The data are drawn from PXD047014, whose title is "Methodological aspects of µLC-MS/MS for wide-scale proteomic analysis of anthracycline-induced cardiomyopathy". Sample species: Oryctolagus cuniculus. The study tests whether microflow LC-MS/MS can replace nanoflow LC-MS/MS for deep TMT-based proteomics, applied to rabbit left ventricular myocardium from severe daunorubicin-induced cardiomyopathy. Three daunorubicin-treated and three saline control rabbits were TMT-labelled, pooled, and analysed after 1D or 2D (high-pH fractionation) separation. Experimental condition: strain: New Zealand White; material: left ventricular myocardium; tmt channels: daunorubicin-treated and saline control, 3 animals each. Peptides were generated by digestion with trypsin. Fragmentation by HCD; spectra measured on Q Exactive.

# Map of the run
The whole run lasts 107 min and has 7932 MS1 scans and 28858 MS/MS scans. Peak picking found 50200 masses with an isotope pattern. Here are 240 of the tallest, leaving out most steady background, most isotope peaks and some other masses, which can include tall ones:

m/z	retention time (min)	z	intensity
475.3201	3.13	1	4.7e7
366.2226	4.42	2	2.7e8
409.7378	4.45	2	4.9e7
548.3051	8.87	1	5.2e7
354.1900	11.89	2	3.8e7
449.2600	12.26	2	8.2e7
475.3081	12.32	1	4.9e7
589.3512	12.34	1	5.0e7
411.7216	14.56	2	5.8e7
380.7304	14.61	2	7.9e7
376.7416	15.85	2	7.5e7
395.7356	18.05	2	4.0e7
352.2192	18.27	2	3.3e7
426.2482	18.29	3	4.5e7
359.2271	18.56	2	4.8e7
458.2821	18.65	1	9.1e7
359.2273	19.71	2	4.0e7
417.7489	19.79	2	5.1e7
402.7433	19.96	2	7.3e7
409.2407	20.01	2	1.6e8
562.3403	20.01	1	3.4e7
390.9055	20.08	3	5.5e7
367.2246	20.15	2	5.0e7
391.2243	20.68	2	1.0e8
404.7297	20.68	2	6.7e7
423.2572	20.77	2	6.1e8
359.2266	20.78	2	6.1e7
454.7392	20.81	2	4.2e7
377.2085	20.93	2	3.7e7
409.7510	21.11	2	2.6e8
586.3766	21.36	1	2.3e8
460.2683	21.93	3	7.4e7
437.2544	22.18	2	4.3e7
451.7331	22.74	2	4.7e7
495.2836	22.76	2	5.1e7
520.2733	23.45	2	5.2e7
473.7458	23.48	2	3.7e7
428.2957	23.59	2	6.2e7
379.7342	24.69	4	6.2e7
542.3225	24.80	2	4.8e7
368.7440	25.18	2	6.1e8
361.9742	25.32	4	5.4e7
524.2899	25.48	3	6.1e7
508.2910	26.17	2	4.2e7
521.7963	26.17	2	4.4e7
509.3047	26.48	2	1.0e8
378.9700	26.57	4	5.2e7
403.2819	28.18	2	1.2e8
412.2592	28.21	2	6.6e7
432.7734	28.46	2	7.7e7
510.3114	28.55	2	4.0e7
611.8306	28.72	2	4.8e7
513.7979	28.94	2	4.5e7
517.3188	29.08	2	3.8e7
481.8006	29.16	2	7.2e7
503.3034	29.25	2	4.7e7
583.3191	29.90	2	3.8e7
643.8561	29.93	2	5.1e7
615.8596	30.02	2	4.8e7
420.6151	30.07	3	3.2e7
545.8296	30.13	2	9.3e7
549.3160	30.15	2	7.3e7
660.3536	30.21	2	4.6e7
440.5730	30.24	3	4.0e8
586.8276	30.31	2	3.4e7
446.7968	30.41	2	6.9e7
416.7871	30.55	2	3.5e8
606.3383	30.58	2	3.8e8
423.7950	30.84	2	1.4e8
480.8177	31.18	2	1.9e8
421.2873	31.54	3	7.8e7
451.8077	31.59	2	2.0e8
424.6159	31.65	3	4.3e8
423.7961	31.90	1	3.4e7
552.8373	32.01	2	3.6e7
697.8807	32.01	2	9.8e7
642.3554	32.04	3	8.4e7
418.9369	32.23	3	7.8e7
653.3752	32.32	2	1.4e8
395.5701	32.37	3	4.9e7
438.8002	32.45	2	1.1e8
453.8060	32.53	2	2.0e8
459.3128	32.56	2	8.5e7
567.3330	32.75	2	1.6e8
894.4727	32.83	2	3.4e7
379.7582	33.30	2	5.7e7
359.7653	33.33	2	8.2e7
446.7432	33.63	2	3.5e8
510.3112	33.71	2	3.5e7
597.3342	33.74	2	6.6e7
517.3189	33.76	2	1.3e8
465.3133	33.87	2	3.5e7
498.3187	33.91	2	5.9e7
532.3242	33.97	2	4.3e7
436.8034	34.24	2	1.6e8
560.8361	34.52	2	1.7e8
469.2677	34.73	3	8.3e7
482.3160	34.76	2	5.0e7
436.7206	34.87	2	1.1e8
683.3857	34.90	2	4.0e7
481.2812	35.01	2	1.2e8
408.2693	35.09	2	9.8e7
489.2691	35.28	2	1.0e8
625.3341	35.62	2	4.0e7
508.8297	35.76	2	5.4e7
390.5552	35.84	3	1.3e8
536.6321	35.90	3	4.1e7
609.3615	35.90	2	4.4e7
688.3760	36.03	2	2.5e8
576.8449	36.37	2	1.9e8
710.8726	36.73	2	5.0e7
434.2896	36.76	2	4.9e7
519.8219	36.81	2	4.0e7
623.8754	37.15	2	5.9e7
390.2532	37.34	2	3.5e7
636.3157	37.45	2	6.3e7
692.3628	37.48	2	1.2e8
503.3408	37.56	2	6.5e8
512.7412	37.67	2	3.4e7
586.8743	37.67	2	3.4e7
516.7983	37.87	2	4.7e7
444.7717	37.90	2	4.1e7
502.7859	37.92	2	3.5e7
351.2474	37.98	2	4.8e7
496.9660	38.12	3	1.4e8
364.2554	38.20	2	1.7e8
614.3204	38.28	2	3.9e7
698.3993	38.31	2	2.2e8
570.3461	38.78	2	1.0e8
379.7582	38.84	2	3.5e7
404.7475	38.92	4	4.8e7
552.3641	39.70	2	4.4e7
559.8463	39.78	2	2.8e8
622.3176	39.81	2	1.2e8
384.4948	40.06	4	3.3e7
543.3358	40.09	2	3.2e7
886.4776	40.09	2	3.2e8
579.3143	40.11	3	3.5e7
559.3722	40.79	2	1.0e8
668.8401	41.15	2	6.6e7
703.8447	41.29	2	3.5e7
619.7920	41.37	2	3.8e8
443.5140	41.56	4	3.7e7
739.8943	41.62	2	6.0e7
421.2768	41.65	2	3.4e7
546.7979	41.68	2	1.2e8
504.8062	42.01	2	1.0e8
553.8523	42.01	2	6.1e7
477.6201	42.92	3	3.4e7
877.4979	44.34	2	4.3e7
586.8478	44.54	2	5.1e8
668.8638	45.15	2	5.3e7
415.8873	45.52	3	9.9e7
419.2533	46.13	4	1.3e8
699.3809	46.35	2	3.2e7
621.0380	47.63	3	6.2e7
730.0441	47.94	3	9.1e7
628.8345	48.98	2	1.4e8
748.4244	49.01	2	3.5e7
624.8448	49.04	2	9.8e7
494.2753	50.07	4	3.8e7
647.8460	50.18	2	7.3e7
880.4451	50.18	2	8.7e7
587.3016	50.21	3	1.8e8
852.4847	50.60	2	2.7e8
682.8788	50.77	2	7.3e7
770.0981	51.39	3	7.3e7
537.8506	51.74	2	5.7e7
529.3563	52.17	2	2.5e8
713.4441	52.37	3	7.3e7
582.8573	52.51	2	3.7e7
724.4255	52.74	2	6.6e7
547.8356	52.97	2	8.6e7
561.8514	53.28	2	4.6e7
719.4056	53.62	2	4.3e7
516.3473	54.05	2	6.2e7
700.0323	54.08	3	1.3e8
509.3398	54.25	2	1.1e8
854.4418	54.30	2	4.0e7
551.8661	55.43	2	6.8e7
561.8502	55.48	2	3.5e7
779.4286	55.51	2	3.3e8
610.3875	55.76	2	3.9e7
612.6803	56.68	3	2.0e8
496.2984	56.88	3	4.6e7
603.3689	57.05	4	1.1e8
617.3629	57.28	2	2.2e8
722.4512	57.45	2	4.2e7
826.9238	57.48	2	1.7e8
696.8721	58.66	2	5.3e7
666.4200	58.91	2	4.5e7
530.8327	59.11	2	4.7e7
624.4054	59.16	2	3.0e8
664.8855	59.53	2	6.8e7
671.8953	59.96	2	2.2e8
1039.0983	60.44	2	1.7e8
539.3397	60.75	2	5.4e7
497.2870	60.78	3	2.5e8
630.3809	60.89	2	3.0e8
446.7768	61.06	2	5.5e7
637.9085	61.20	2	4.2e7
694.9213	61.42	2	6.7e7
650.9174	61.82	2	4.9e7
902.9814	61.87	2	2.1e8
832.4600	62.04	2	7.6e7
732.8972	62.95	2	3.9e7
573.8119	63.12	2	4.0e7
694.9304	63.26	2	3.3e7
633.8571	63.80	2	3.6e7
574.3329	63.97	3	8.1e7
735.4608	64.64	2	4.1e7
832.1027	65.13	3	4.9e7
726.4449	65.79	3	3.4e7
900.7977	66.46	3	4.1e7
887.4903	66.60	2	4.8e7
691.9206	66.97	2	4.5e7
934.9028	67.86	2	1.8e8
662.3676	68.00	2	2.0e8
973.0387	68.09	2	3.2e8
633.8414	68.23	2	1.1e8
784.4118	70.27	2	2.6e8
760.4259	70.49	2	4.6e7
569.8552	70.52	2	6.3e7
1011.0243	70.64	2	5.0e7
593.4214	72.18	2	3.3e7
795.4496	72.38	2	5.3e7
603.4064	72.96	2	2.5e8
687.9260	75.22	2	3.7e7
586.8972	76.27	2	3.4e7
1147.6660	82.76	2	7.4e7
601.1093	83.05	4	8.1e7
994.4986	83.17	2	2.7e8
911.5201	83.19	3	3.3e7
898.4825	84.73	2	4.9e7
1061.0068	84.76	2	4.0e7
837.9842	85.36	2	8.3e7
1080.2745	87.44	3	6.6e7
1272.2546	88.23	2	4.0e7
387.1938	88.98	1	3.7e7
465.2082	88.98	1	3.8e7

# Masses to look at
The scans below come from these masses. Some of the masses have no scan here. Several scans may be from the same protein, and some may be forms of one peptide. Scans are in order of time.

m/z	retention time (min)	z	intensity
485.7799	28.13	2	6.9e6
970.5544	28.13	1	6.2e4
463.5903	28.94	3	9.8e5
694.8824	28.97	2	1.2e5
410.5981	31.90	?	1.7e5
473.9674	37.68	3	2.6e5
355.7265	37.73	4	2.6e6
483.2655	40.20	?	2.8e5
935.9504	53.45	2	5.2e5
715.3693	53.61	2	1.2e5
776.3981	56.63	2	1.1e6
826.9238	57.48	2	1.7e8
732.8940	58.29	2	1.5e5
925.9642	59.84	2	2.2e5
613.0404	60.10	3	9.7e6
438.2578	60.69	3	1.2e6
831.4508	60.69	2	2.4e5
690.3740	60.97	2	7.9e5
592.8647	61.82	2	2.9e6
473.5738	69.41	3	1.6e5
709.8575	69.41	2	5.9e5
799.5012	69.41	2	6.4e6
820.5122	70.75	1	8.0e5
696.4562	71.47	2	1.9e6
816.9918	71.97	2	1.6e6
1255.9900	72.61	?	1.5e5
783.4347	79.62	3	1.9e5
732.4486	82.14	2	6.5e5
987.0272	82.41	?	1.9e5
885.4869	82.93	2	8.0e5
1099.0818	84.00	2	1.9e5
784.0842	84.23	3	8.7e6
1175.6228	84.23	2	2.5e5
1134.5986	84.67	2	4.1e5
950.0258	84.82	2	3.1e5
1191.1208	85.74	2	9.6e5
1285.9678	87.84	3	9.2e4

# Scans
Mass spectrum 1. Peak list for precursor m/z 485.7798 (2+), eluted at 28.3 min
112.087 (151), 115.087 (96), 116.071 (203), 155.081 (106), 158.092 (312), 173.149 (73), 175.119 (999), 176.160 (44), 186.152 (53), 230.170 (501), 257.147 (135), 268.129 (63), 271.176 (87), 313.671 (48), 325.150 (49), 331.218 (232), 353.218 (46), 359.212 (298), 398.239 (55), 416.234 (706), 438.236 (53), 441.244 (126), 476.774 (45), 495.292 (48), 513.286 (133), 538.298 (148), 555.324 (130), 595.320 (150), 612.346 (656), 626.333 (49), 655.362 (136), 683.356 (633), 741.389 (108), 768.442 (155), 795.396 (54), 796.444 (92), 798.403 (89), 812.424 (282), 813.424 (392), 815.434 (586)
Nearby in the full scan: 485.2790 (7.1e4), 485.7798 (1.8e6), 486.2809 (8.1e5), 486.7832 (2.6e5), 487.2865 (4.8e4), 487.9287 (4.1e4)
Suggested sequence: [+229.1629]-EGPP[+15.9949]GLR
ID confidence: good, 90%
Fragment assignments: 175.119 (y1) | 416.234 (b2) | 612.346 (y6) | 683.356 (b5) | 230.170 (cleaved tag) | 158.092 (y1-17) | 359.212 (b1) | 331.218 (a1) | 768.442 (a6) | 112.087 (immonium R-17) | 595.320 (y6-17) | 538.298 (y5-17) | 655.362 (a5) | 513.286 (b3) | 555.324 (y5) | 441.244 (y4-17) | 155.081 (int GP) | 796.444 (b6) | 271.176 (y2-17) | 268.129 (int GPP[+15.9949]) | 626.333 (b4) | 325.150 (int GPP[+15.9949]G) | 476.774 (p-18^2)

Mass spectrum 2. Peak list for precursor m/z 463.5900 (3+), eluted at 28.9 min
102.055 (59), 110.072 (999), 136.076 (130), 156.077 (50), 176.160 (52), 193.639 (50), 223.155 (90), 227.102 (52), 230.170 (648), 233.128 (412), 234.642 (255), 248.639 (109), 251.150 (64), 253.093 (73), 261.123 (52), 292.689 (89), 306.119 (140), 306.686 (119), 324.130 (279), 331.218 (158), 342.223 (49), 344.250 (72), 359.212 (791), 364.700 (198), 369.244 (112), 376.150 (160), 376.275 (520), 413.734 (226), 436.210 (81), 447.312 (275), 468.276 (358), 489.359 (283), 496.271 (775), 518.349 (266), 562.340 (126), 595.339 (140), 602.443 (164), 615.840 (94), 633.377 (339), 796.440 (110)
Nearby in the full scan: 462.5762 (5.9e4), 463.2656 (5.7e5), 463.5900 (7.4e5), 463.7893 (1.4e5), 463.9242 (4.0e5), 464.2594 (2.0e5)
Suggested sequence: [+229.1629]-EHPYDAAK[+229.1629]
ID confidence: firm, 99%
Fragment assignments: 110.072 (immonium H) | 359.212 (b1) | 496.271 (b2) | 230.170 (cleaved tag) | 376.275 (y1) | 233.128 (int PY-28) | 468.276 (a2) | 633.377 (y4) | 447.312 (y2) | 518.349 (y3) | 376.150 (int PYD) | 331.218 (a1) | 136.076 (immonium Y) | 796.440 (y5) | 248.639 (b2^2) | 436.210 (b5^2) | 102.055 (immonium E) | 261.123 (int PY)

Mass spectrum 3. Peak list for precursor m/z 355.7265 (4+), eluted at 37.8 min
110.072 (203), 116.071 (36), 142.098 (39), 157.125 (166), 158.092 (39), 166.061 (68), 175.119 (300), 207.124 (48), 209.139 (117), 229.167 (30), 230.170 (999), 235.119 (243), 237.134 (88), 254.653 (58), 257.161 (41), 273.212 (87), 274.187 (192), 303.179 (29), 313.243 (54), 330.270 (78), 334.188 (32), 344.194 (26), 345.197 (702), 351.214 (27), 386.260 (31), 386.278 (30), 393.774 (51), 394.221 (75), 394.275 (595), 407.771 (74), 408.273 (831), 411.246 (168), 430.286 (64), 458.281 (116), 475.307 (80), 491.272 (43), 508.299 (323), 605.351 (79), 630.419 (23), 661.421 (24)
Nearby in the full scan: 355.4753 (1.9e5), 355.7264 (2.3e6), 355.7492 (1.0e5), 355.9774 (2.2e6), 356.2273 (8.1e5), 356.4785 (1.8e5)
Suggested sequence: [+229.1629]-DLK[+229.1629]PPHVR
ID confidence: firm, 99%
Fragment assignments: 230.170 (cleaved tag) | 408.273 (b3^2) | 345.197 (b1) | 508.299 (y4) | 175.119 (y1) | 235.119 (int PH) | 110.072 (immonium H) | 274.187 (y2) | 411.246 (y3) | 209.139 (int HV-28) | 458.281 (b2) | 237.134 (int HV) | 605.351 (y5) | 394.221 (y3-17) | 430.286 (a2) | 254.653 (y4^2) | 207.124 (int PH-28) | 491.272 (y4-17) | 257.161 (y2-17) | 158.092 (y1-17) | 334.188 (int PHV) | 303.179 (y5^2)

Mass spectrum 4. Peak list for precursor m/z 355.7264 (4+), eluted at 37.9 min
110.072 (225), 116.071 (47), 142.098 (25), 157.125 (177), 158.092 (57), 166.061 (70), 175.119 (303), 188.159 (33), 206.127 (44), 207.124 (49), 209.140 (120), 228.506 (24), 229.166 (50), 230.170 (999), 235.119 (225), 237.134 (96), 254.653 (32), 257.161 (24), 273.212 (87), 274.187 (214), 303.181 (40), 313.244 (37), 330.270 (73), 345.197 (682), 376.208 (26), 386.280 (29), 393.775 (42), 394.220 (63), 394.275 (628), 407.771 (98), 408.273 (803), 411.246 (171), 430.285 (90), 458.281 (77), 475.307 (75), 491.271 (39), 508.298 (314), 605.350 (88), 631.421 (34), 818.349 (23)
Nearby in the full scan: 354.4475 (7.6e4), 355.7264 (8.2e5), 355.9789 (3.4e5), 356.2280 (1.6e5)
The same precursor as scan 3 and at about the same time. Shared peaks include that scan's b3^2, y1, y2, y3, y4, y4^2, y5 and y5^2.
Suggested sequence: [+229.1629]-DLK[+229.1629]PPHVR
ID confidence: firm, 99%
Fragment assignments: 230.170 (cleaved tag) | 408.273 (b3^2) | 345.197 (b1) | 508.298 (y4) | 175.119 (y1) | 235.119 (int PH) | 110.072 (immonium H) | 274.187 (y2) | 411.246 (y3) | 209.140 (int HV-28) | 237.134 (int HV) | 430.285 (a2) | 605.350 (y5) | 458.281 (b2) | 394.220 (y3-17) | 158.092 (y1-17) | 207.124 (int PH-28) | 206.127 (y3^2) | 303.181 (y5^2) | 491.271 (y4-17) | 254.653 (y4^2) | 257.161 (y2-17)

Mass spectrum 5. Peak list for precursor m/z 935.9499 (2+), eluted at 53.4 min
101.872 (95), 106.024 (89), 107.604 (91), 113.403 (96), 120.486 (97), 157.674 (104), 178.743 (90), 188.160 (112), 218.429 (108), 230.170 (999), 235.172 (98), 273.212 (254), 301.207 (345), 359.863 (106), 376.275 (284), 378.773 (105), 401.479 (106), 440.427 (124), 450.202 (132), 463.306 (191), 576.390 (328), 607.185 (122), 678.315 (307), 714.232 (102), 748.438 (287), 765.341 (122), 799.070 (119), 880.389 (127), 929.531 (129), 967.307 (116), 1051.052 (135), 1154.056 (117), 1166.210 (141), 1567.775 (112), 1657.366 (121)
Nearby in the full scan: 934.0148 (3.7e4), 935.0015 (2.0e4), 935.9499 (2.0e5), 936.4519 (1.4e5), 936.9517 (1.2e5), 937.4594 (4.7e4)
Suggested sequence: [+229.1629]-AC[+45.9877]IDSNEDGDLSK[+229.1629]
ID confidence: firm, 99%
Fragment assignments: 230.170 (cleaved tag) | 301.207 (b1) | 576.390 (y3) | 678.315 (b4) | 748.438 (y5) | 376.275 (y1) | 273.212 (a1) | 463.306 (y2) | 450.202 (b2) | 765.341 (b5)

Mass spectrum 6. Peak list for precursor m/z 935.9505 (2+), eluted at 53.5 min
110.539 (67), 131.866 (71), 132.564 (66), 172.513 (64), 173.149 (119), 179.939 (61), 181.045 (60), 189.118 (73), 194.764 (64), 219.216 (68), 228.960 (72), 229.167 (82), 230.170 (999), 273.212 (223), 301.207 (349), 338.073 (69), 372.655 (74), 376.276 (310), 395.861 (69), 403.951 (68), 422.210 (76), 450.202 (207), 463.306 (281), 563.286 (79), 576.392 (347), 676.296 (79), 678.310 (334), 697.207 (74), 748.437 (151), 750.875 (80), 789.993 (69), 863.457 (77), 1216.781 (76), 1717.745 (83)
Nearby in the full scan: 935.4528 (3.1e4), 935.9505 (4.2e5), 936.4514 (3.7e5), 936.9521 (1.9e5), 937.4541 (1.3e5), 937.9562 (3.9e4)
Same precursor as scan 5 and at about the same time. Recurring here: scan 5's b1, b2, b4, y1, y2, y3 and y5.
Suggested sequence: [+229.1629]-AC[+45.9877]IDSNEDGDLSK[+229.1629]
ID confidence: firm, 99%
Fragment assignments: 230.170 (cleaved tag) | 301.207 (b1) | 576.392 (y3) | 678.310 (b4) | 376.276 (y1) | 463.306 (y2) | 273.212 (a1) | 450.202 (b2) | 748.437 (y5) | 563.286 (b3) | 863.457 (y6) | 422.210 (a2)

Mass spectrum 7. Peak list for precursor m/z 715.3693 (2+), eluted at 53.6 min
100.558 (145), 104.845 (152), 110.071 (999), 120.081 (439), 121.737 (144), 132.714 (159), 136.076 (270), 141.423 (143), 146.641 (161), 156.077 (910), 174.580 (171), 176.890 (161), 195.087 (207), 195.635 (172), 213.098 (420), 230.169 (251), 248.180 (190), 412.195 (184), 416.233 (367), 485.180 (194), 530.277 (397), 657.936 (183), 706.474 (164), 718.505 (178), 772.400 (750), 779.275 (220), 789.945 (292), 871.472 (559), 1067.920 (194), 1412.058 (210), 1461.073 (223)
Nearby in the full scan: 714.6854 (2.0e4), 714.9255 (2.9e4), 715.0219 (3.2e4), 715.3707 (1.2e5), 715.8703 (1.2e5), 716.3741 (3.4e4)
Suggested sequence: [+229.1629]-ADNIEVFAQGH
ID confidence: firm, 99%
Fragment assignments: 110.071 (immonium H) | 156.077 (y1) | 772.400 (b5) | 871.472 (b6) | 120.081 (immonium F) | 213.098 (y2) | 530.277 (b3) | 416.233 (b2) | 230.169 (cleaved tag) | 195.087 (y2-18) | 412.195 (y4)

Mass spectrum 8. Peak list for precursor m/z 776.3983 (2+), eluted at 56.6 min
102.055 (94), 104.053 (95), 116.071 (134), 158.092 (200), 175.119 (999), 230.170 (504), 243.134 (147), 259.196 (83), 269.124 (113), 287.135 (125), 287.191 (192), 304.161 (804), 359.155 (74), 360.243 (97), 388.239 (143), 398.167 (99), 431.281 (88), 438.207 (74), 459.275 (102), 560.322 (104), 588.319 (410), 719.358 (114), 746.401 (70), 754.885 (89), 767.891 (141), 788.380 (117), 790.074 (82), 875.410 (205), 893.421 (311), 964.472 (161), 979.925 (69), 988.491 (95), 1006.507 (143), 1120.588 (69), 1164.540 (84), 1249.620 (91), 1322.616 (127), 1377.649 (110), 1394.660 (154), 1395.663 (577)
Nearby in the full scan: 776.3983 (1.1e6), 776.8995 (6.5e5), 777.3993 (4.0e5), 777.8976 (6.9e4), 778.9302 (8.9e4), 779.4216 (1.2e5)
Suggested sequence: [+229.1629]-GTAEMSSILEER
ID confidence: firm, 99%
Fragment assignments: 175.119 (y1) | 304.161 (y2) | 230.170 (cleaved tag) | 588.319 (b4) | 893.421 (b7) | 875.410 (b7-18) | 158.092 (y1-17) | 287.191 (b1) | 964.472 (y8) | 243.134 (int LE) | 388.239 (b2) | 1006.507 (b8) | 767.891 (p-17^2) | 287.135 (y2-17) | 788.380 (b6-18) | 719.358 (b5) | 560.322 (a4) | 459.275 (b3) | 360.243 (a2) | 988.491 (b8-18) | 104.053 (immonium M) | 102.055 (immonium E) | 431.281 (a3) | 259.196 (a1) | 746.401 (y6)

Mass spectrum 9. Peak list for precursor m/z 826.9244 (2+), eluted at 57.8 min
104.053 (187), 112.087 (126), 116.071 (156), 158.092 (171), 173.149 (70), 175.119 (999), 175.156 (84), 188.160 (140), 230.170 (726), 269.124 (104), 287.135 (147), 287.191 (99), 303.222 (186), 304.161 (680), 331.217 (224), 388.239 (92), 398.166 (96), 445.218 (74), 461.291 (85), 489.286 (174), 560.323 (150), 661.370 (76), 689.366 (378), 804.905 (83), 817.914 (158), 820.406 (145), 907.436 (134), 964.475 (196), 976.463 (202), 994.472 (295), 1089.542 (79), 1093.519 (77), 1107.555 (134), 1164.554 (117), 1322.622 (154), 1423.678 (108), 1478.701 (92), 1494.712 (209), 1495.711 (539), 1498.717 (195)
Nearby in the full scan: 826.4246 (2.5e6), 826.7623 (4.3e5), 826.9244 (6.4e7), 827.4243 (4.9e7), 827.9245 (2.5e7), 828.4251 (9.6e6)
Relative to scan 8, the neutral mass is about 101.05 Da heavier. Recurring here: that scan's y1, y2 and y8. Moved by the same mass: scan 8's b1 to 388.239 (b2 here), b2 to 489.286 (b3 here), b3 to 560.323 (b4 here), b4 to 689.366 (b5 here), b5 to 820.406 (b6 here).
Suggested sequence: [+229.1629]-TGTAEMSSILEER
ID confidence: firm, 99%
Fragment assignments: 175.119 (y1) | 230.170 (cleaved tag) | 304.161 (y2) | 689.366 (b5) | 994.472 (b8) | 331.217 (b1) | 976.463 (b8-18) | 964.475 (y8) | 104.053 (immonium M) | 303.222 (a1) | 489.286 (b3) | 158.092 (y1-17) | 817.914 (p-18^2) | 1322.622 (y12) | 560.323 (b4) | 287.135 (y2-17) | 820.406 (b6) | 907.436 (b7) | 1107.555 (b9) | 112.087 (immonium R-17) | 1164.554 (y10) | 388.239 (b2) | 461.291 (a3) | 1089.542 (b9-18) | 1093.519 (y9) | 661.370 (a5)

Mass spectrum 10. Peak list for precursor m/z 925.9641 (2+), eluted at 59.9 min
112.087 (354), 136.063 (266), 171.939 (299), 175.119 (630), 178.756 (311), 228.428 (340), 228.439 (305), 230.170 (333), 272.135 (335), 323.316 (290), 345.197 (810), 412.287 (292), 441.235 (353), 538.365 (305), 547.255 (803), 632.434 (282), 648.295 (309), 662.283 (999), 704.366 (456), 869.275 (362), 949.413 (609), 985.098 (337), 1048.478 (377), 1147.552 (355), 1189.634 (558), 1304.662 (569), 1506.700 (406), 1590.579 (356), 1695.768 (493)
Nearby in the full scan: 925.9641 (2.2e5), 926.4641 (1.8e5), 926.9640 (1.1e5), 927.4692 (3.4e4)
Suggested sequence: [+229.1629]-DSDDMGVVVSLGTGNR
ID confidence: good, 90%
Fragment assignments: 662.283 (b4) | 345.197 (b1) | 547.255 (b3) | 175.119 (y1) | 949.413 (b7) | 1304.662 (y13) | 1189.634 (y12) | 704.366 (y7) | 1048.478 (b8) | 1147.552 (b9) | 112.087 (immonium R-17) | 272.135 (y2-17) | 230.170 (cleaved tag)

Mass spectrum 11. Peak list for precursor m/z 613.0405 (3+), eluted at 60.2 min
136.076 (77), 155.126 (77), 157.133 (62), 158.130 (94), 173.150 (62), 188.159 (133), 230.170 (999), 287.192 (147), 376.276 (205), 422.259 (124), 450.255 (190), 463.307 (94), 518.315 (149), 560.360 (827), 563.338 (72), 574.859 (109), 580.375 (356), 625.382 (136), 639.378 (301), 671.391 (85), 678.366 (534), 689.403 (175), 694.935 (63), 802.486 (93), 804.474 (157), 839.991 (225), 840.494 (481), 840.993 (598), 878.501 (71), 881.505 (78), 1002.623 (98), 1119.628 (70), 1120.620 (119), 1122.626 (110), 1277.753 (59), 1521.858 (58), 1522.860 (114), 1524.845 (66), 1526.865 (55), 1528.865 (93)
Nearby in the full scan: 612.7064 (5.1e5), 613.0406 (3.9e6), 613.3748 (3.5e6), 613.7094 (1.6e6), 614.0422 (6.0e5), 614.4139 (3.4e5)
Suggested sequence: [+229.1629]-GYLDK[+229.1629]LEPSK[+229.1629]
ID confidence: firm, 99%
Fragment assignments: 230.170 (cleaved tag) | 560.360 (y3) | 678.366 (b4) | 580.375 (y6^2) | 639.378 (b7^2) | 376.276 (y1) | 450.255 (b2) | 689.403 (y4) | 518.315 (b5^2) | 287.192 (b1) | 422.259 (a2) | 574.859 (b6^2) | 463.307 (y2) | 802.486 (y5) | 671.391 (y4-18) | 136.076 (immonium Y) | 563.338 (b3) | 1277.753 (b7)

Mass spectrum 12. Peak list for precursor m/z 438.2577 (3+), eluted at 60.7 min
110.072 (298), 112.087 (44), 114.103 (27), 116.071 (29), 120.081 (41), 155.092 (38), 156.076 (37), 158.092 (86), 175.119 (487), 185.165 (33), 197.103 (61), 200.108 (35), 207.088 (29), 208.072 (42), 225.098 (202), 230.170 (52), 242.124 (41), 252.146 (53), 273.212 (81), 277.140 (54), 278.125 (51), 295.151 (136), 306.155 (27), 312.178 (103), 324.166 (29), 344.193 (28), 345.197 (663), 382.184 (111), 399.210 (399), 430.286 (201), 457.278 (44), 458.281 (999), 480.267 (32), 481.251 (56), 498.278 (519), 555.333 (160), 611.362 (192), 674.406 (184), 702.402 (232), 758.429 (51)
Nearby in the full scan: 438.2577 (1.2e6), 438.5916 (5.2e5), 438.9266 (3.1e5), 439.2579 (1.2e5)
Suggested sequence: [+229.1629]-DLPFIVSHR
ID confidence: firm, 99%
Fragment assignments: 458.281 (b2) | 345.197 (b1) | 498.278 (y4) | 175.119 (y1) | 399.210 (y3) | 110.072 (immonium H) | 702.402 (b4) | 225.098 (int SH) | 430.286 (a2) | 611.362 (y5) | 674.406 (a4) | 555.333 (b3) | 295.151 (y2-17) | 382.184 (y3-17) | 312.178 (y2) | 158.092 (y1-17) | 197.103 (int SH-28) | 481.251 (y4-17) | 230.170 (cleaved tag) | 758.429 (y6) | 457.278 (int PFIV) | 112.087 (immonium R-17) | 120.081 (immonium F) | 200.108 (y3^2) | 480.267 (y4-18) | 324.166 (int VSH) | 207.088 (int SH-18) | 306.155 (int VSH-18)

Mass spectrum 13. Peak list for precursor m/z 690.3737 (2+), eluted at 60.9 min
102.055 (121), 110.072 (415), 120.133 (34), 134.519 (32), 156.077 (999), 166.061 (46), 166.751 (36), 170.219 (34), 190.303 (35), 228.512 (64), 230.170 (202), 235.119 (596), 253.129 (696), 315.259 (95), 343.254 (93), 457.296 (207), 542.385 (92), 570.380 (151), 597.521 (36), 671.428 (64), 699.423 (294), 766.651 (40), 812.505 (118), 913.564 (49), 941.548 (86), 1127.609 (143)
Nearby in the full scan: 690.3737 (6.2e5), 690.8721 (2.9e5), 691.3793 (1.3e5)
Suggested sequence: [+229.1629]-LNIELEADPH
ID confidence: firm, 99%
Fragment assignments: 156.077 (y1) | 253.129 (y2) | 235.119 (y2-18) | 110.072 (immonium H) | 699.423 (b4) | 457.296 (b2) | 230.170 (cleaved tag) | 570.380 (b3) | 1127.609 (b8) | 102.055 (immonium E) | 812.505 (b5) | 315.259 (a1) | 343.254 (b1) | 542.385 (a3) | 941.548 (b6) | 671.428 (a4)

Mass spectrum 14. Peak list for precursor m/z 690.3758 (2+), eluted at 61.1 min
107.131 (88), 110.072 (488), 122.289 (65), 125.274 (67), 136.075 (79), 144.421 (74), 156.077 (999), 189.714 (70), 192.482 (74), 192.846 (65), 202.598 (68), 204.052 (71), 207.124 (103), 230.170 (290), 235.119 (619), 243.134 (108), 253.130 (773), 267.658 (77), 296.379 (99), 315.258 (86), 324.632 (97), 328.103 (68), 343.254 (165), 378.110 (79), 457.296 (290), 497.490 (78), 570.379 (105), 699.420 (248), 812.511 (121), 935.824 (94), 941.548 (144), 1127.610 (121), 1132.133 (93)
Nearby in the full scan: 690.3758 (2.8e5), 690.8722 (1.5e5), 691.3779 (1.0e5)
The same precursor as scan 13 and at about the same time. Recurring here: that scan's b2, b3, b4, b5, b6, b8, y1 and y2.
Suggested sequence: [+229.1629]-LNIELEADPH
ID confidence: firm, 99%
Fragment assignments: 156.077 (y1) | 253.130 (y2) | 235.119 (y2-18) | 110.072 (immonium H) | 457.296 (b2) | 230.170 (cleaved tag) | 699.420 (b4) | 343.254 (b1) | 941.548 (b6) | 812.511 (b5) | 1127.610 (b8) | 243.134 (int IE) | 570.379 (b3) | 315.258 (a1)

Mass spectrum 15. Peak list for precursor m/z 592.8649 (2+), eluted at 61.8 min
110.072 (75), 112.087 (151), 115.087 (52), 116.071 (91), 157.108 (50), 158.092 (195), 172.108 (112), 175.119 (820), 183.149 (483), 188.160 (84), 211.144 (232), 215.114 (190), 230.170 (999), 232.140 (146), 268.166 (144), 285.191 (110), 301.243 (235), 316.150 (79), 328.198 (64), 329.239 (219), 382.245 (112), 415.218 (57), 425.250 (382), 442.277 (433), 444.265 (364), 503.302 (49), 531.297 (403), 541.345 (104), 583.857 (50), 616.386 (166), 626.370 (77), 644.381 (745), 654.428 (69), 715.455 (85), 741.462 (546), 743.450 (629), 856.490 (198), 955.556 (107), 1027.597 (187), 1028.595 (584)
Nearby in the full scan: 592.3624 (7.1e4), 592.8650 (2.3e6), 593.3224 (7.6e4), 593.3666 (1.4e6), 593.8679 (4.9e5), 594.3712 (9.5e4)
Suggested sequence: [+229.1629]-VDSLVPIGR
ID confidence: firm, 99%
Fragment assignments: 230.170 (cleaved tag) | 175.119 (y1) | 644.381 (b4) | 743.450 (b5) | 741.462 (y7) | 183.149 (int PI-28) | 442.277 (y4) | 531.297 (b3) | 425.250 (y4-17) | 444.265 (b2) | 301.243 (a1) | 211.144 (int PI) | 329.239 (b1) | 856.490 (y8) | 158.092 (y1-17) | 215.114 (y2-17) | 616.386 (a4) | 112.087 (immonium R-17) | 232.140 (y2) | 268.166 (int PIG) | 541.345 (y5) | 715.455 (a5) | 316.150 (int DSL) | 626.370 (b4-18) | 654.428 (y6) | 328.198 (y3-17) | 415.218 (int DSLV) | 583.857 (p-18^2) | 157.108 (y1-18) | 503.302 (a3)

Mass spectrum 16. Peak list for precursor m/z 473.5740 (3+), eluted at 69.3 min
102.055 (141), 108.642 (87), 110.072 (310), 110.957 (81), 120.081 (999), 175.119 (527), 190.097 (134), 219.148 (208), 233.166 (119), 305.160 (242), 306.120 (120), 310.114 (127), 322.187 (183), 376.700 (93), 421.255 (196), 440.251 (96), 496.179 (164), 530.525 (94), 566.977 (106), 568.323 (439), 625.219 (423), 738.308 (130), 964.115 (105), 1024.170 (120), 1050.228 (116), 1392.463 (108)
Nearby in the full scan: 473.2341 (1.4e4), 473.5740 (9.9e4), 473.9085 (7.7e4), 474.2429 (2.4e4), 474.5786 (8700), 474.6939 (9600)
Suggested sequence: ADHGDELLFVFR
ID confidence: firm, 99%
Fragment assignments: 120.081 (immonium F) | 175.119 (y1) | 568.323 (y4) | 625.219 (b6) | 110.072 (immonium H) | 305.160 (y2-17) | 421.255 (y3) | 322.187 (y2) | 496.179 (b5) | 102.055 (immonium E) | 738.308 (b7) | 310.114 (int DHG) | 306.120 (b3-18)

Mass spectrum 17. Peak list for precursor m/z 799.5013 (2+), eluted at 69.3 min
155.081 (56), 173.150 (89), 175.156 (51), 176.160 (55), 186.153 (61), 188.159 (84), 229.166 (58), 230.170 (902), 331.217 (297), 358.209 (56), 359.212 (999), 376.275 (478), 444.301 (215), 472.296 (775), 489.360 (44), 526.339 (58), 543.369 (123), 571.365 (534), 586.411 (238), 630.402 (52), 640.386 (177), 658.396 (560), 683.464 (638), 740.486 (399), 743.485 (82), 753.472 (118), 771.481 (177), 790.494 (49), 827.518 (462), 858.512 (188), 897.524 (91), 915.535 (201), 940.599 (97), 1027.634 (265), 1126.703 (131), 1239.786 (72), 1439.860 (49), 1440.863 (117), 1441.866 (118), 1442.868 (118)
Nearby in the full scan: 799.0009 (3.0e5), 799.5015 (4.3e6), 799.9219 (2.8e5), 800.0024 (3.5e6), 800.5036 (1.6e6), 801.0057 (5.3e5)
Suggested sequence: [+229.1629]-EIVSISGPPLK[+229.1629]
ID confidence: firm, 99%
Fragment assignments: 359.212 (b1) | 230.170 (cleaved tag) | 472.296 (b2) | 683.464 (y4) | 658.396 (b4) | 571.365 (b3) | 376.275 (y1) | 827.518 (y6) | 740.486 (y5) | 331.217 (a1) | 1027.634 (y8) | 586.411 (y3) | 444.301 (a2) | 915.535 (b7) | 858.512 (b6) | 640.386 (b4-18) | 771.481 (b5) | 1126.703 (y9) | 543.369 (a3) | 753.472 (b5-18) | 940.599 (y7) | 897.524 (b7-18) | 743.485 (a5) | 1239.786 (y10) | 155.081 (int GP) | 630.402 (a4) | 790.494 (p-18^2) | 489.360 (y2)

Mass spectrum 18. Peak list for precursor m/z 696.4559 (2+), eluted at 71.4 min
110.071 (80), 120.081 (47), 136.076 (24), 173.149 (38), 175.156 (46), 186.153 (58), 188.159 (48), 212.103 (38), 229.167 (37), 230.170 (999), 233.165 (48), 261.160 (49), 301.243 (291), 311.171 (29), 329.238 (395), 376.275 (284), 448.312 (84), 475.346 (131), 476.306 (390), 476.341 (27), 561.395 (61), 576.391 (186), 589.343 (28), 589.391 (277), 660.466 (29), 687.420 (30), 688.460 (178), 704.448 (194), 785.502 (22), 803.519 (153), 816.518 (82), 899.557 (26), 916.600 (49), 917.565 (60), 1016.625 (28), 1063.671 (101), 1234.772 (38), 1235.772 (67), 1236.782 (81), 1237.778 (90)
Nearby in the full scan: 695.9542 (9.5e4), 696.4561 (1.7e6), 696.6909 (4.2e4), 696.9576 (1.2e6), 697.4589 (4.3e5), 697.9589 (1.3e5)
Suggested sequence: [+229.1629]-VFLVQTVK[+229.1629]
ID confidence: firm, 99%
Fragment assignments: 230.170 (cleaved tag) | 329.238 (b1) | 476.306 (b2) | 301.243 (a1) | 376.275 (y1) | 589.391 (b3) | 704.448 (y4) | 576.391 (y3) | 688.460 (b4) | 803.519 (y5) | 475.346 (y2) | 1063.671 (y7) | 448.312 (a2) | 816.518 (b5) | 561.395 (a3) | 917.565 (b6) | 916.600 (y6) | 261.160 (int FL) | 233.165 (int FL-28) | 120.081 (immonium F) | 687.420 (y4-17) | 660.466 (a4) | 1016.625 (b7) | 899.557 (b6-18) | 785.502 (y5-18)

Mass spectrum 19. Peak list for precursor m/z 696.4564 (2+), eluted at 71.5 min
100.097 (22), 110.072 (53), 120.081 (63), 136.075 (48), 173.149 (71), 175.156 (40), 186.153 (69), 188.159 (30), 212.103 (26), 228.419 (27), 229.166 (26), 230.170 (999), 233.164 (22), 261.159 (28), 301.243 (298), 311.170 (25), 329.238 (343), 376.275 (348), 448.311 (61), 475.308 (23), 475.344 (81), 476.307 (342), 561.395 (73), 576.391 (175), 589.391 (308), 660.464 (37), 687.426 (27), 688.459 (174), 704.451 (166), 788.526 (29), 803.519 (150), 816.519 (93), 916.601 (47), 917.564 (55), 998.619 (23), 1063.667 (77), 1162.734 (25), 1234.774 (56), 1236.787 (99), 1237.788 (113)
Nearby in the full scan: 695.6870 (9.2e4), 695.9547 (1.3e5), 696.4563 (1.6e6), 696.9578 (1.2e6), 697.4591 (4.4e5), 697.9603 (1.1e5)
The same precursor as scan 18 and at about the same time. Shared peaks include that scan's b6, y1, y2, y3, y4, y5, y6 and y7.
Suggested sequence: [+229.1629]-VFLVQTVK[+229.1629]
ID confidence: firm, 99%
Fragment assignments: 230.170 (cleaved tag) | 376.275 (y1) | 329.238 (b1) | 476.307 (b2) | 589.391 (b3) | 301.243 (a1) | 576.391 (y3) | 688.459 (b4) | 704.451 (y4) | 803.519 (y5) | 816.519 (b5) | 475.344 (y2) | 1063.667 (y7) | 561.395 (a3) | 120.081 (immonium F) | 448.311 (a2) | 917.564 (b6) | 916.601 (y6) | 660.464 (a4) | 788.526 (a5) | 261.159 (int FL) | 687.426 (y4-17) | 998.619 (b7-18) | 233.164 (int FL-28)

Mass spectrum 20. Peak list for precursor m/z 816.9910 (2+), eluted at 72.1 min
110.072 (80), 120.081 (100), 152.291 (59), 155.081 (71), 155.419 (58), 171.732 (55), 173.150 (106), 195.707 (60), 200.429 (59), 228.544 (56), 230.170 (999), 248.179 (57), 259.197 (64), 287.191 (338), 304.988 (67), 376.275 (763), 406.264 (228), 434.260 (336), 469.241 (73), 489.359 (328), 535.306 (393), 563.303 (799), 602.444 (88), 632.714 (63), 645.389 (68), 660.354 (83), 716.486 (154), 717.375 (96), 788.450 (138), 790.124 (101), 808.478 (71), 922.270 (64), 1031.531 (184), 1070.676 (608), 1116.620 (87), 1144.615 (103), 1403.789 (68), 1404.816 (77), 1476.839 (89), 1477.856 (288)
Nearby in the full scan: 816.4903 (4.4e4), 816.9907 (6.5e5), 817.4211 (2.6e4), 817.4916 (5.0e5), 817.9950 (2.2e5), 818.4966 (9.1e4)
Suggested sequence: [+229.1629]-GFEPGVTNILK[+229.1629]
ID confidence: firm, 99%
Fragment assignments: 230.170 (cleaved tag) | 563.303 (b3) | 376.275 (y1) | 1070.676 (y8) | 535.306 (a3) | 287.191 (b1) | 434.260 (b2) | 489.359 (y2) | 406.264 (a2) | 1031.531 (b8) | 716.486 (y4) | 1144.615 (b9) | 120.081 (immonium F) | 717.375 (b5) | 602.444 (y3) | 1116.620 (a9) | 660.354 (b4) | 469.241 (int PGVTN) | 808.478 (p-17^2) | 155.081 (int PG) | 259.197 (a1)

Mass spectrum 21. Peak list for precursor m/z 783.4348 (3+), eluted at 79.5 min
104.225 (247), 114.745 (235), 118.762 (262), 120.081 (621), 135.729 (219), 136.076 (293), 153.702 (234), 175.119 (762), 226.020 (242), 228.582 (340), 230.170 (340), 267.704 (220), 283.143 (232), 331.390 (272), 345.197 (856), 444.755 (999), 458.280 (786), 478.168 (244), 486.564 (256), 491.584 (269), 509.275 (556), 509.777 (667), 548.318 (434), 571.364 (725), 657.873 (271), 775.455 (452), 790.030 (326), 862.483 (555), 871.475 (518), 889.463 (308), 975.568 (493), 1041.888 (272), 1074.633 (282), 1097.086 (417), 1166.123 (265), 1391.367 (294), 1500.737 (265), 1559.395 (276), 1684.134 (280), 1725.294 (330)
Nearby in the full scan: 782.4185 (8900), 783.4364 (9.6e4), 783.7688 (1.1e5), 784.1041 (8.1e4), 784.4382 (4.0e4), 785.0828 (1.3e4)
Suggested sequence: [+229.1629]-DLLFGSIVAADEPSRPIYR
ID confidence: firm, 99%
Fragment assignments: 444.755 (y7^2) | 345.197 (b1) | 458.280 (b2) | 175.119 (y1) | 571.364 (b3) | 509.777 (y8^2 M+1) | 120.081 (immonium F) | 509.275 (y8^2) | 862.483 (b6) | 871.475 (y7-17) | 975.568 (b7) | 775.455 (b5) | 548.318 (y4) | 230.170 (cleaved tag) | 889.463 (y16^2) | 136.076 (immonium Y) | 1074.633 (b8)

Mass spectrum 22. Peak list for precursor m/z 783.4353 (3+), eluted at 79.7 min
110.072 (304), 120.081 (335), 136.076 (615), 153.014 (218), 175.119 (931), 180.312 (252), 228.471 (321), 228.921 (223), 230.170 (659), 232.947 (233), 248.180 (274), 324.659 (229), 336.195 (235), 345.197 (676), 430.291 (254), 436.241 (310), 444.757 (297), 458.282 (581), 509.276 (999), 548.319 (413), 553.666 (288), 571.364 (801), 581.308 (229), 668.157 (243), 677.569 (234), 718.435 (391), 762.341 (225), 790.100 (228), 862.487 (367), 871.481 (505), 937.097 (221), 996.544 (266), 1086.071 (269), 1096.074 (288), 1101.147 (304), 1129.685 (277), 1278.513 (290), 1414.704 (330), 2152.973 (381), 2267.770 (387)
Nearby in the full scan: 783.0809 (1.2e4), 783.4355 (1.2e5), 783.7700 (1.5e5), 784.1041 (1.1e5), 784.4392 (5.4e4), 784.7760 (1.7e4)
The same precursor as scan 21 and at about the same time. Recurring here: scan 21's b1, b2, b3, b6, y1, y4, y7^2 and y8^2.
Suggested sequence: [+229.1629]-DLLFGSIVAADEPSRPIYR
ID confidence: firm, 99%
Fragment assignments: 509.276 (y8^2) | 175.119 (y1) | 571.364 (b3) | 345.197 (b1) | 230.170 (cleaved tag) | 136.076 (immonium Y) | 458.282 (b2) | 871.481 (y7-17) | 548.319 (y4) | 718.435 (b4) | 862.487 (b6) | 120.081 (immonium F) | 436.241 (y7-17^2) | 444.757 (y7^2) | 430.291 (a2)

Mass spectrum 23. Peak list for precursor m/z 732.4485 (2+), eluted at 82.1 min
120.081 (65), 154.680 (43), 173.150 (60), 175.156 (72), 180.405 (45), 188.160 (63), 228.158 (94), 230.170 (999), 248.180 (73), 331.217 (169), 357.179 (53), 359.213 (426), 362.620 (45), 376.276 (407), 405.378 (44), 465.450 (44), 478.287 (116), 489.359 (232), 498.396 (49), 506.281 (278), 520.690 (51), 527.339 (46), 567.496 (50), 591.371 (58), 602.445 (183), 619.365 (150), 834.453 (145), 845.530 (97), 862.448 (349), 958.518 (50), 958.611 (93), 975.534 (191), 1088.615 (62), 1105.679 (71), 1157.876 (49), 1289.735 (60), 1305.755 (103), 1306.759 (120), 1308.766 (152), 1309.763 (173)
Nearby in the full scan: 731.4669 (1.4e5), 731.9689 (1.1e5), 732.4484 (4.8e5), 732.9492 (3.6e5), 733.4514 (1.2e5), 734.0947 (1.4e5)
Suggested sequence: [+229.1629]-EFLNELLK[+229.1629]
ID confidence: good, 95%
Fragment assignments: 230.170 (cleaved tag) | 359.213 (b1) | 376.276 (y1) | 862.448 (b5) | 506.281 (b2) | 489.359 (y2) | 975.534 (b6) | 602.445 (y3) | 331.217 (a1) | 619.365 (b3) | 834.453 (a5) | 478.287 (a2) | 845.530 (y5) | 958.611 (y6) | 1105.679 (y7) | 120.081 (immonium F) | 1088.615 (b7) | 591.371 (a3) | 357.179 (int LNE)

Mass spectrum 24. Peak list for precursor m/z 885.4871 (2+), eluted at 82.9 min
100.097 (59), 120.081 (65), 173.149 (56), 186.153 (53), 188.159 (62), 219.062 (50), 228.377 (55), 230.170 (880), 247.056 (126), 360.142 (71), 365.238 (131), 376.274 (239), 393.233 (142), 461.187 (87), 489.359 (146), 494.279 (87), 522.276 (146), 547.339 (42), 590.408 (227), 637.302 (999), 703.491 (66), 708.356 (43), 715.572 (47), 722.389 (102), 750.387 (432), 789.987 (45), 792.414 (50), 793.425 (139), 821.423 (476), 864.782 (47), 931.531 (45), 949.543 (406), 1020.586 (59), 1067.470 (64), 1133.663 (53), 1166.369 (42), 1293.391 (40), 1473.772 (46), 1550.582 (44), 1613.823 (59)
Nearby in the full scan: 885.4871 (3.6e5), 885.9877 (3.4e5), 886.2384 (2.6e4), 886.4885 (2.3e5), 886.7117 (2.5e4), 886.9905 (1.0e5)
Suggested sequence: [+229.1629]-YEDLAPC[+45.9877]ITLK[+229.1629]
ID confidence: firm, 99%
Fragment assignments: 637.302 (b3) | 230.170 (cleaved tag) | 821.423 (b5) | 750.387 (b4) | 949.543 (y6) | 376.274 (y1) | 590.408 (y3) | 522.276 (b2) | 489.359 (y2) | 393.233 (b1) | 793.425 (a5) | 365.238 (a1) | 247.056 (int PC[+45.9877]) | 722.389 (a4) | 461.187 (int PC[+45.9877]IT) | 494.279 (a2) | 360.142 (int PC[+45.9877]I) | 703.491 (y4) | 1067.470 (b7) | 1020.586 (y7) | 1133.663 (y8) | 219.062 (int PC[+45.9877]-28) | 931.531 (y6-18)

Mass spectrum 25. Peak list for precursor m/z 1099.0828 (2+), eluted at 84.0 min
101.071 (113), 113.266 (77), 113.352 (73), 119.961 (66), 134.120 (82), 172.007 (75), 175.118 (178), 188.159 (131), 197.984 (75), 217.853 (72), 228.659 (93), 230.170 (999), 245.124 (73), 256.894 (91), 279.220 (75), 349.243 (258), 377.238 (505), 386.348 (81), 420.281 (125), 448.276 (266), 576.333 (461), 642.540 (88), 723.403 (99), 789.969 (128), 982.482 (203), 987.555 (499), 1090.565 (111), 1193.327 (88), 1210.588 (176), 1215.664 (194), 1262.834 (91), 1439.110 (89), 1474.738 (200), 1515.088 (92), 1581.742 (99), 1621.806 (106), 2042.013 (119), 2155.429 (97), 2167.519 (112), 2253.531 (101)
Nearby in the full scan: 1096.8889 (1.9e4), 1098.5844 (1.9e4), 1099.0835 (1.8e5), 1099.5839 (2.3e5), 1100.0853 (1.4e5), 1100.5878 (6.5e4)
Suggested sequence: [+229.1629]-FAQFGSDLDAATQQLLSR
ID confidence: good, 90%
Fragment assignments: 230.170 (cleaved tag) | 377.238 (b1) | 987.555 (y9) | 576.333 (b3) | 448.276 (b2) | 349.243 (a1) | 982.482 (b7) | 1474.738 (y14) | 1215.664 (y11) | 175.118 (y1) | 1210.588 (b9) | 420.281 (a2) | 101.071 (immonium Q) | 1090.565 (p-17^2) | 1621.806 (y15) | 723.403 (b4) | 245.124 (y2-17)

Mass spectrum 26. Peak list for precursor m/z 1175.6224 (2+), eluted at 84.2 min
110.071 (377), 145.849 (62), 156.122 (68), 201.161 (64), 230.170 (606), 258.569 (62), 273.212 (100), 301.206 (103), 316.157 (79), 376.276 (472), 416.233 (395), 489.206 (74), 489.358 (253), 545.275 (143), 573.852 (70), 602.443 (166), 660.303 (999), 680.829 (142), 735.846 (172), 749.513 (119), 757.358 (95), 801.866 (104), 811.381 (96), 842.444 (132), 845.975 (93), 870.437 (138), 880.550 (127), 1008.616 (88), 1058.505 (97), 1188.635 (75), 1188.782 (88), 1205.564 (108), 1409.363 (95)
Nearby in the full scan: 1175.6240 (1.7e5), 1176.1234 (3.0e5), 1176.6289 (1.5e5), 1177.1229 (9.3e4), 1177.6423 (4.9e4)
Suggested sequence: [+229.1629]-ADEDPIMGFHQMFLLK[+229.1629]
ID confidence: firm, 99%
Fragment assignments: 660.303 (b4) | 230.170 (cleaved tag) | 376.276 (y1) | 416.233 (b2) | 110.071 (immonium H) | 489.358 (y2) | 735.846 (b11^2) | 602.443 (y3) | 545.275 (b3) | 870.437 (b6) | 842.444 (a6) | 880.550 (y5) | 749.513 (y4) | 1205.564 (b9) | 301.206 (b1) | 273.212 (a1) | 1058.505 (b8) | 757.358 (b5) | 845.975 (y12^2) | 1008.616 (y6)

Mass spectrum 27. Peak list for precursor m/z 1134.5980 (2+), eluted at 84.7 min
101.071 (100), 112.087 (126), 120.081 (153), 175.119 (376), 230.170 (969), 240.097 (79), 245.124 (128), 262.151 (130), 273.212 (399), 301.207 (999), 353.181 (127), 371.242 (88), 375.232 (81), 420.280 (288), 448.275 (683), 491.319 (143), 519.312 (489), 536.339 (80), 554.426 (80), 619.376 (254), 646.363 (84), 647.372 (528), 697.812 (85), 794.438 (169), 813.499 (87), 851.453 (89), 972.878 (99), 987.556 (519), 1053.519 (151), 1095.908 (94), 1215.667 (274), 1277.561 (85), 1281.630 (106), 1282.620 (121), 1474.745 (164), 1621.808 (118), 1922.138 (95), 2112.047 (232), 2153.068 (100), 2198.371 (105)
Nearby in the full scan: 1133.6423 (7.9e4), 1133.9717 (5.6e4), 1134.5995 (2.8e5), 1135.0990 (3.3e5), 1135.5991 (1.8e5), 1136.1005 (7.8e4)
Compared with scan 25, this peptide measures about 71.03 Da heavier. The peaks in common include scan 25's y1, y9, y11, y14 and y15. Shifted by that mass: scan 25's b1 to 448.275 (b2 here), b2 to 519.312 (b3 here), b3 to 647.372 (b4 here), b4 to 794.438 (b5 here), b7 to 1053.519 (b8 here).
Suggested sequence: [+229.1629]-AFAQFGSDLDAATQQLLSR
ID confidence: firm, 99%
Fragment assignments: 301.207 (b1) | 230.170 (cleaved tag) | 448.275 (b2) | 647.372 (b4) | 987.556 (y9) | 519.312 (b3) | 273.212 (a1) | 175.119 (y1) | 420.280 (a2) | 1215.667 (y11) | 619.376 (a4) | 794.438 (b5) | 1474.745 (y14) | 120.081 (immonium F) | 1053.519 (b8) | 491.319 (a3) | 262.151 (y2) | 245.124 (y2-17) | 112.087 (immonium R-17) | 1621.808 (y15) | 1281.630 (b10) | 101.071 (immonium Q) | 851.453 (b6) | 375.232 (y3)

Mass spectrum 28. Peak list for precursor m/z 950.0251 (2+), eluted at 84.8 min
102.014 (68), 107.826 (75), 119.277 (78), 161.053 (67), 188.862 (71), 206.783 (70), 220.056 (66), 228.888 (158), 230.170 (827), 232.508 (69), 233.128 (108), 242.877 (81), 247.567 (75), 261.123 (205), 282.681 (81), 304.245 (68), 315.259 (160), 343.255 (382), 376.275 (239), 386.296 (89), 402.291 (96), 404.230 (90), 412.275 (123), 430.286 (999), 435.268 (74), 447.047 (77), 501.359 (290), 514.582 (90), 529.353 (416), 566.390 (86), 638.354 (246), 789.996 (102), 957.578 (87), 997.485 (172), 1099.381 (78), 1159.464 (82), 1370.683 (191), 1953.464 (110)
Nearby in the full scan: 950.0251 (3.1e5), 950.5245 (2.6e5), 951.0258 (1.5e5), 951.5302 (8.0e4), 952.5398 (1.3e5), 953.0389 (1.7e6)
Suggested sequence: [+229.1629]-LSVPYITEEC[+45.9877]LK[+229.1629]
ID confidence: fair, 80%
Fragment assignments: 430.286 (b2) | 230.170 (cleaved tag) | 529.353 (b3) | 343.255 (b1) | 501.359 (a3) | 638.354 (y3) | 376.275 (y1) | 261.123 (int PY) | 1370.683 (y9) | 997.485 (y6) | 315.259 (a1) | 412.275 (b2-18) | 233.128 (int PY-28) | 402.291 (a2)

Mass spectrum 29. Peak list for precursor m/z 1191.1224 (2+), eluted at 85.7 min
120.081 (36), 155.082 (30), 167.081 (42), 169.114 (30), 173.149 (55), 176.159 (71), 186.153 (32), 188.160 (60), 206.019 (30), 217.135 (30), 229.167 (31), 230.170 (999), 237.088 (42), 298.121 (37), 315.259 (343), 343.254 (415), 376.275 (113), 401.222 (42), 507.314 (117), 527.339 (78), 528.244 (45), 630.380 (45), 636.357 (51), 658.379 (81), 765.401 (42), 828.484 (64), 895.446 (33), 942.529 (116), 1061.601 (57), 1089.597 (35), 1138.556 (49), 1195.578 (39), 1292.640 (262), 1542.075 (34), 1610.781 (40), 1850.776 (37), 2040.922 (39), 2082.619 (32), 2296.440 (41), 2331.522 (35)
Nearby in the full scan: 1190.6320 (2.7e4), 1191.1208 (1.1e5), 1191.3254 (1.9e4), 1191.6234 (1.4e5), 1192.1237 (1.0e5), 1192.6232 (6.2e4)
Suggested sequence: [+229.1629]-LPSMLGNFPGPFEEEMK[+229.1629]
ID confidence: firm, 99%
Fragment assignments: 230.170 (cleaved tag) | 343.254 (b1) | 315.259 (a1) | 1292.640 (y9) | 507.314 (y2) | 942.529 (b7) | 376.275 (y1) | 658.379 (b4) | 527.339 (b3) | 828.484 (b6) | 1061.601 (a8) | 636.357 (y3) | 1138.556 (y7) | 630.380 (a4) | 528.244 (int PGPFE) | 765.401 (y4) | 1610.781 (y12) | 1195.578 (y8) | 120.081 (immonium F) | 1089.597 (b8) | 155.082 (int PG)

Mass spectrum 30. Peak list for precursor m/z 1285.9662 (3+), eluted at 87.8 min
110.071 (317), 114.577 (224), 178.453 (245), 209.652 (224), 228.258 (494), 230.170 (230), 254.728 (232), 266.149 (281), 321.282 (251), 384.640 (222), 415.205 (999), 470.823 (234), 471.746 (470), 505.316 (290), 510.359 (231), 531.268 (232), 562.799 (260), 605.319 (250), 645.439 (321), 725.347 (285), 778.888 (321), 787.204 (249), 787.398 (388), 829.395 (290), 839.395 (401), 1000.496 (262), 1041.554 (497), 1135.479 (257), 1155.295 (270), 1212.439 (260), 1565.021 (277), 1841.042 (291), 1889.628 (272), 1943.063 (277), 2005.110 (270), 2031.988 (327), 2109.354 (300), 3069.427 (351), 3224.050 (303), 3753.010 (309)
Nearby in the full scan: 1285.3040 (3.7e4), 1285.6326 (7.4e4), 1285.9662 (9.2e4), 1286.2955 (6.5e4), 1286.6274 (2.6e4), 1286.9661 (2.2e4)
Suggested sequence: [+229.1629]-DAFEHIVTQFSSVPVSVVSDSYDIYNAC[+45.9877]EK[+229.1629] via the M+2 peak
ID confidence: tentative, 60%
Fragment assignments: 415.205 (b5^2) | 1041.554 (b7) | 471.746 (b6^2) | 839.395 (y5) | 787.398 (b12-18^2) | 110.071 (immonium H) | 505.316 (y2) | 829.395 (b5) | 725.347 (y4) | 562.799 (b8-18^2) | 230.170 (cleaved tag)

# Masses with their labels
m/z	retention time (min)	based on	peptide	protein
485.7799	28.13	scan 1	[+229.1629]-EGPP[+15.9949]GLR	COL5A2
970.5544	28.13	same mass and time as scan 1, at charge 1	[+229.1629]-EGPP[+15.9949]GLR	COL5A2
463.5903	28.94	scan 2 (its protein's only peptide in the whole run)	[+229.1629]-EHPYDAAK[+229.1629]	ATP6V1F (rests on one peptide)
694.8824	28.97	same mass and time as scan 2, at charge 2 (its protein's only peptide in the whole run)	[+229.1629]-EHPYDAAK[+229.1629]	ATP6V1F (rests on one peptide)
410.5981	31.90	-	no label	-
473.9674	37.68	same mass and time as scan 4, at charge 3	[+229.1629]-DLK[+229.1629]PPHVR	Carboxylic ester hydrolase (A0A5F9C0P4)
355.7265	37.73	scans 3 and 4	[+229.1629]-DLK[+229.1629]PPHVR	Carboxylic ester hydrolase (A0A5F9C0P4)
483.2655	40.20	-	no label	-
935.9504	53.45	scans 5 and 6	[+229.1629]-AC[+45.9877]IDSNEDGDLSK[+229.1629]	TPP2
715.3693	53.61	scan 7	[+229.1629]-ADNIEVFAQGH	TPP2
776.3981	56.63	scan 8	[+229.1629]-GTAEMSSILEER	ATP5F1A
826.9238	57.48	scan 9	[+229.1629]-TGTAEMSSILEER	ATP5F1A
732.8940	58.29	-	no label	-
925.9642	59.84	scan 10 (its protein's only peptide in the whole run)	[+229.1629]-DSDDMGVVVSLGTGNR	ADAR (rests on one peptide)
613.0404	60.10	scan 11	[+229.1629]-GYLDK[+229.1629]LEPSK[+229.1629]	ATP5F1A
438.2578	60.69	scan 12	[+229.1629]-DLPFIVSHR	TPP2
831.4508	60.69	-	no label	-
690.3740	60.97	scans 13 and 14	[+229.1629]-LNIELEADPH	NAMPT
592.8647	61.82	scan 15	[+229.1629]-VDSLVPIGR	ATP5F1A
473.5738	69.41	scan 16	ADHGDELLFVFR	Carboxylic ester hydrolase (A0A5F9C0P4)
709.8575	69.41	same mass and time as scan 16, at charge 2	ADHGDELLFVFR	Carboxylic ester hydrolase (A0A5F9C0P4)
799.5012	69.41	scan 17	[+229.1629]-EIVSISGPPLK[+229.1629]	LAP3
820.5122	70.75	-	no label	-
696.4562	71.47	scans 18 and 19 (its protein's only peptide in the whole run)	[+229.1629]-VFLVQTVK[+229.1629]	LXN (rests on one peptide)
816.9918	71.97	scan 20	[+229.1629]-GFEPGVTNILK[+229.1629]	POSTN
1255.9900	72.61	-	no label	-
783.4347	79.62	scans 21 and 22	[+229.1629]-DLLFGSIVAADEPSRPIYR	CSPG4
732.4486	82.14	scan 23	[+229.1629]-EFLNELLK[+229.1629]	UBE3C
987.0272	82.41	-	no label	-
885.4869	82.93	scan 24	[+229.1629]-YEDLAPC[+45.9877]ITLK[+229.1629]	TPP2
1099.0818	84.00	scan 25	[+229.1629]-FAQFGSDLDAATQQLLSR	ATP5F1A
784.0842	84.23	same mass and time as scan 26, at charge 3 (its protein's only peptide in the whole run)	[+229.1629]-ADEDPIMGFHQMFLLK[+229.1629]	NUTF2 (rests on one peptide)
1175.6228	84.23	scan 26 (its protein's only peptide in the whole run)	[+229.1629]-ADEDPIMGFHQMFLLK[+229.1629]	NUTF2 (rests on one peptide)
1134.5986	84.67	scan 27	[+229.1629]-AFAQFGSDLDAATQQLLSR	ATP5F1A
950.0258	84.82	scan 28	[+229.1629]-LSVPYITEEC[+45.9877]LK[+229.1629] (uncertain)	UBE3C, if the peptide is right
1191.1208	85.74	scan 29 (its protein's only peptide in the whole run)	[+229.1629]-LPSMLGNFPGPFEEEMK[+229.1629]	ASAH1 (rests on one peptide)
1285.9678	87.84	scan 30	[+229.1629]-DAFEHIVTQFSSVPVSVVSDSYDIYNAC[+45.9877]EK[+229.1629] via the M+2 peak (uncertain)	NAMPT, if the peptide is right

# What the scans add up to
- Scans 3, 4 and 16: 2 peptides of Carboxylic ester hydrolase (A0A5F9C0P4). These scans cover residues 447-466 of its 563 residues.
- Scans 5, 6, 7, 12 and 24: 4 peptides of Tripeptidyl-peptidase 2 (TPP2, G1T748). These scans cover residues 208-220, 489-499, 781-791 and 905-913 of its 1341 residues.
- Scans 8, 9, 11, 15, 25 and 27: 6 peptides of ATP synthase subunit alpha (ATP5F1A, G1SKT4). These scans cover residues 46-58, 196-204, 445-463 and 494-503 of its 553 residues.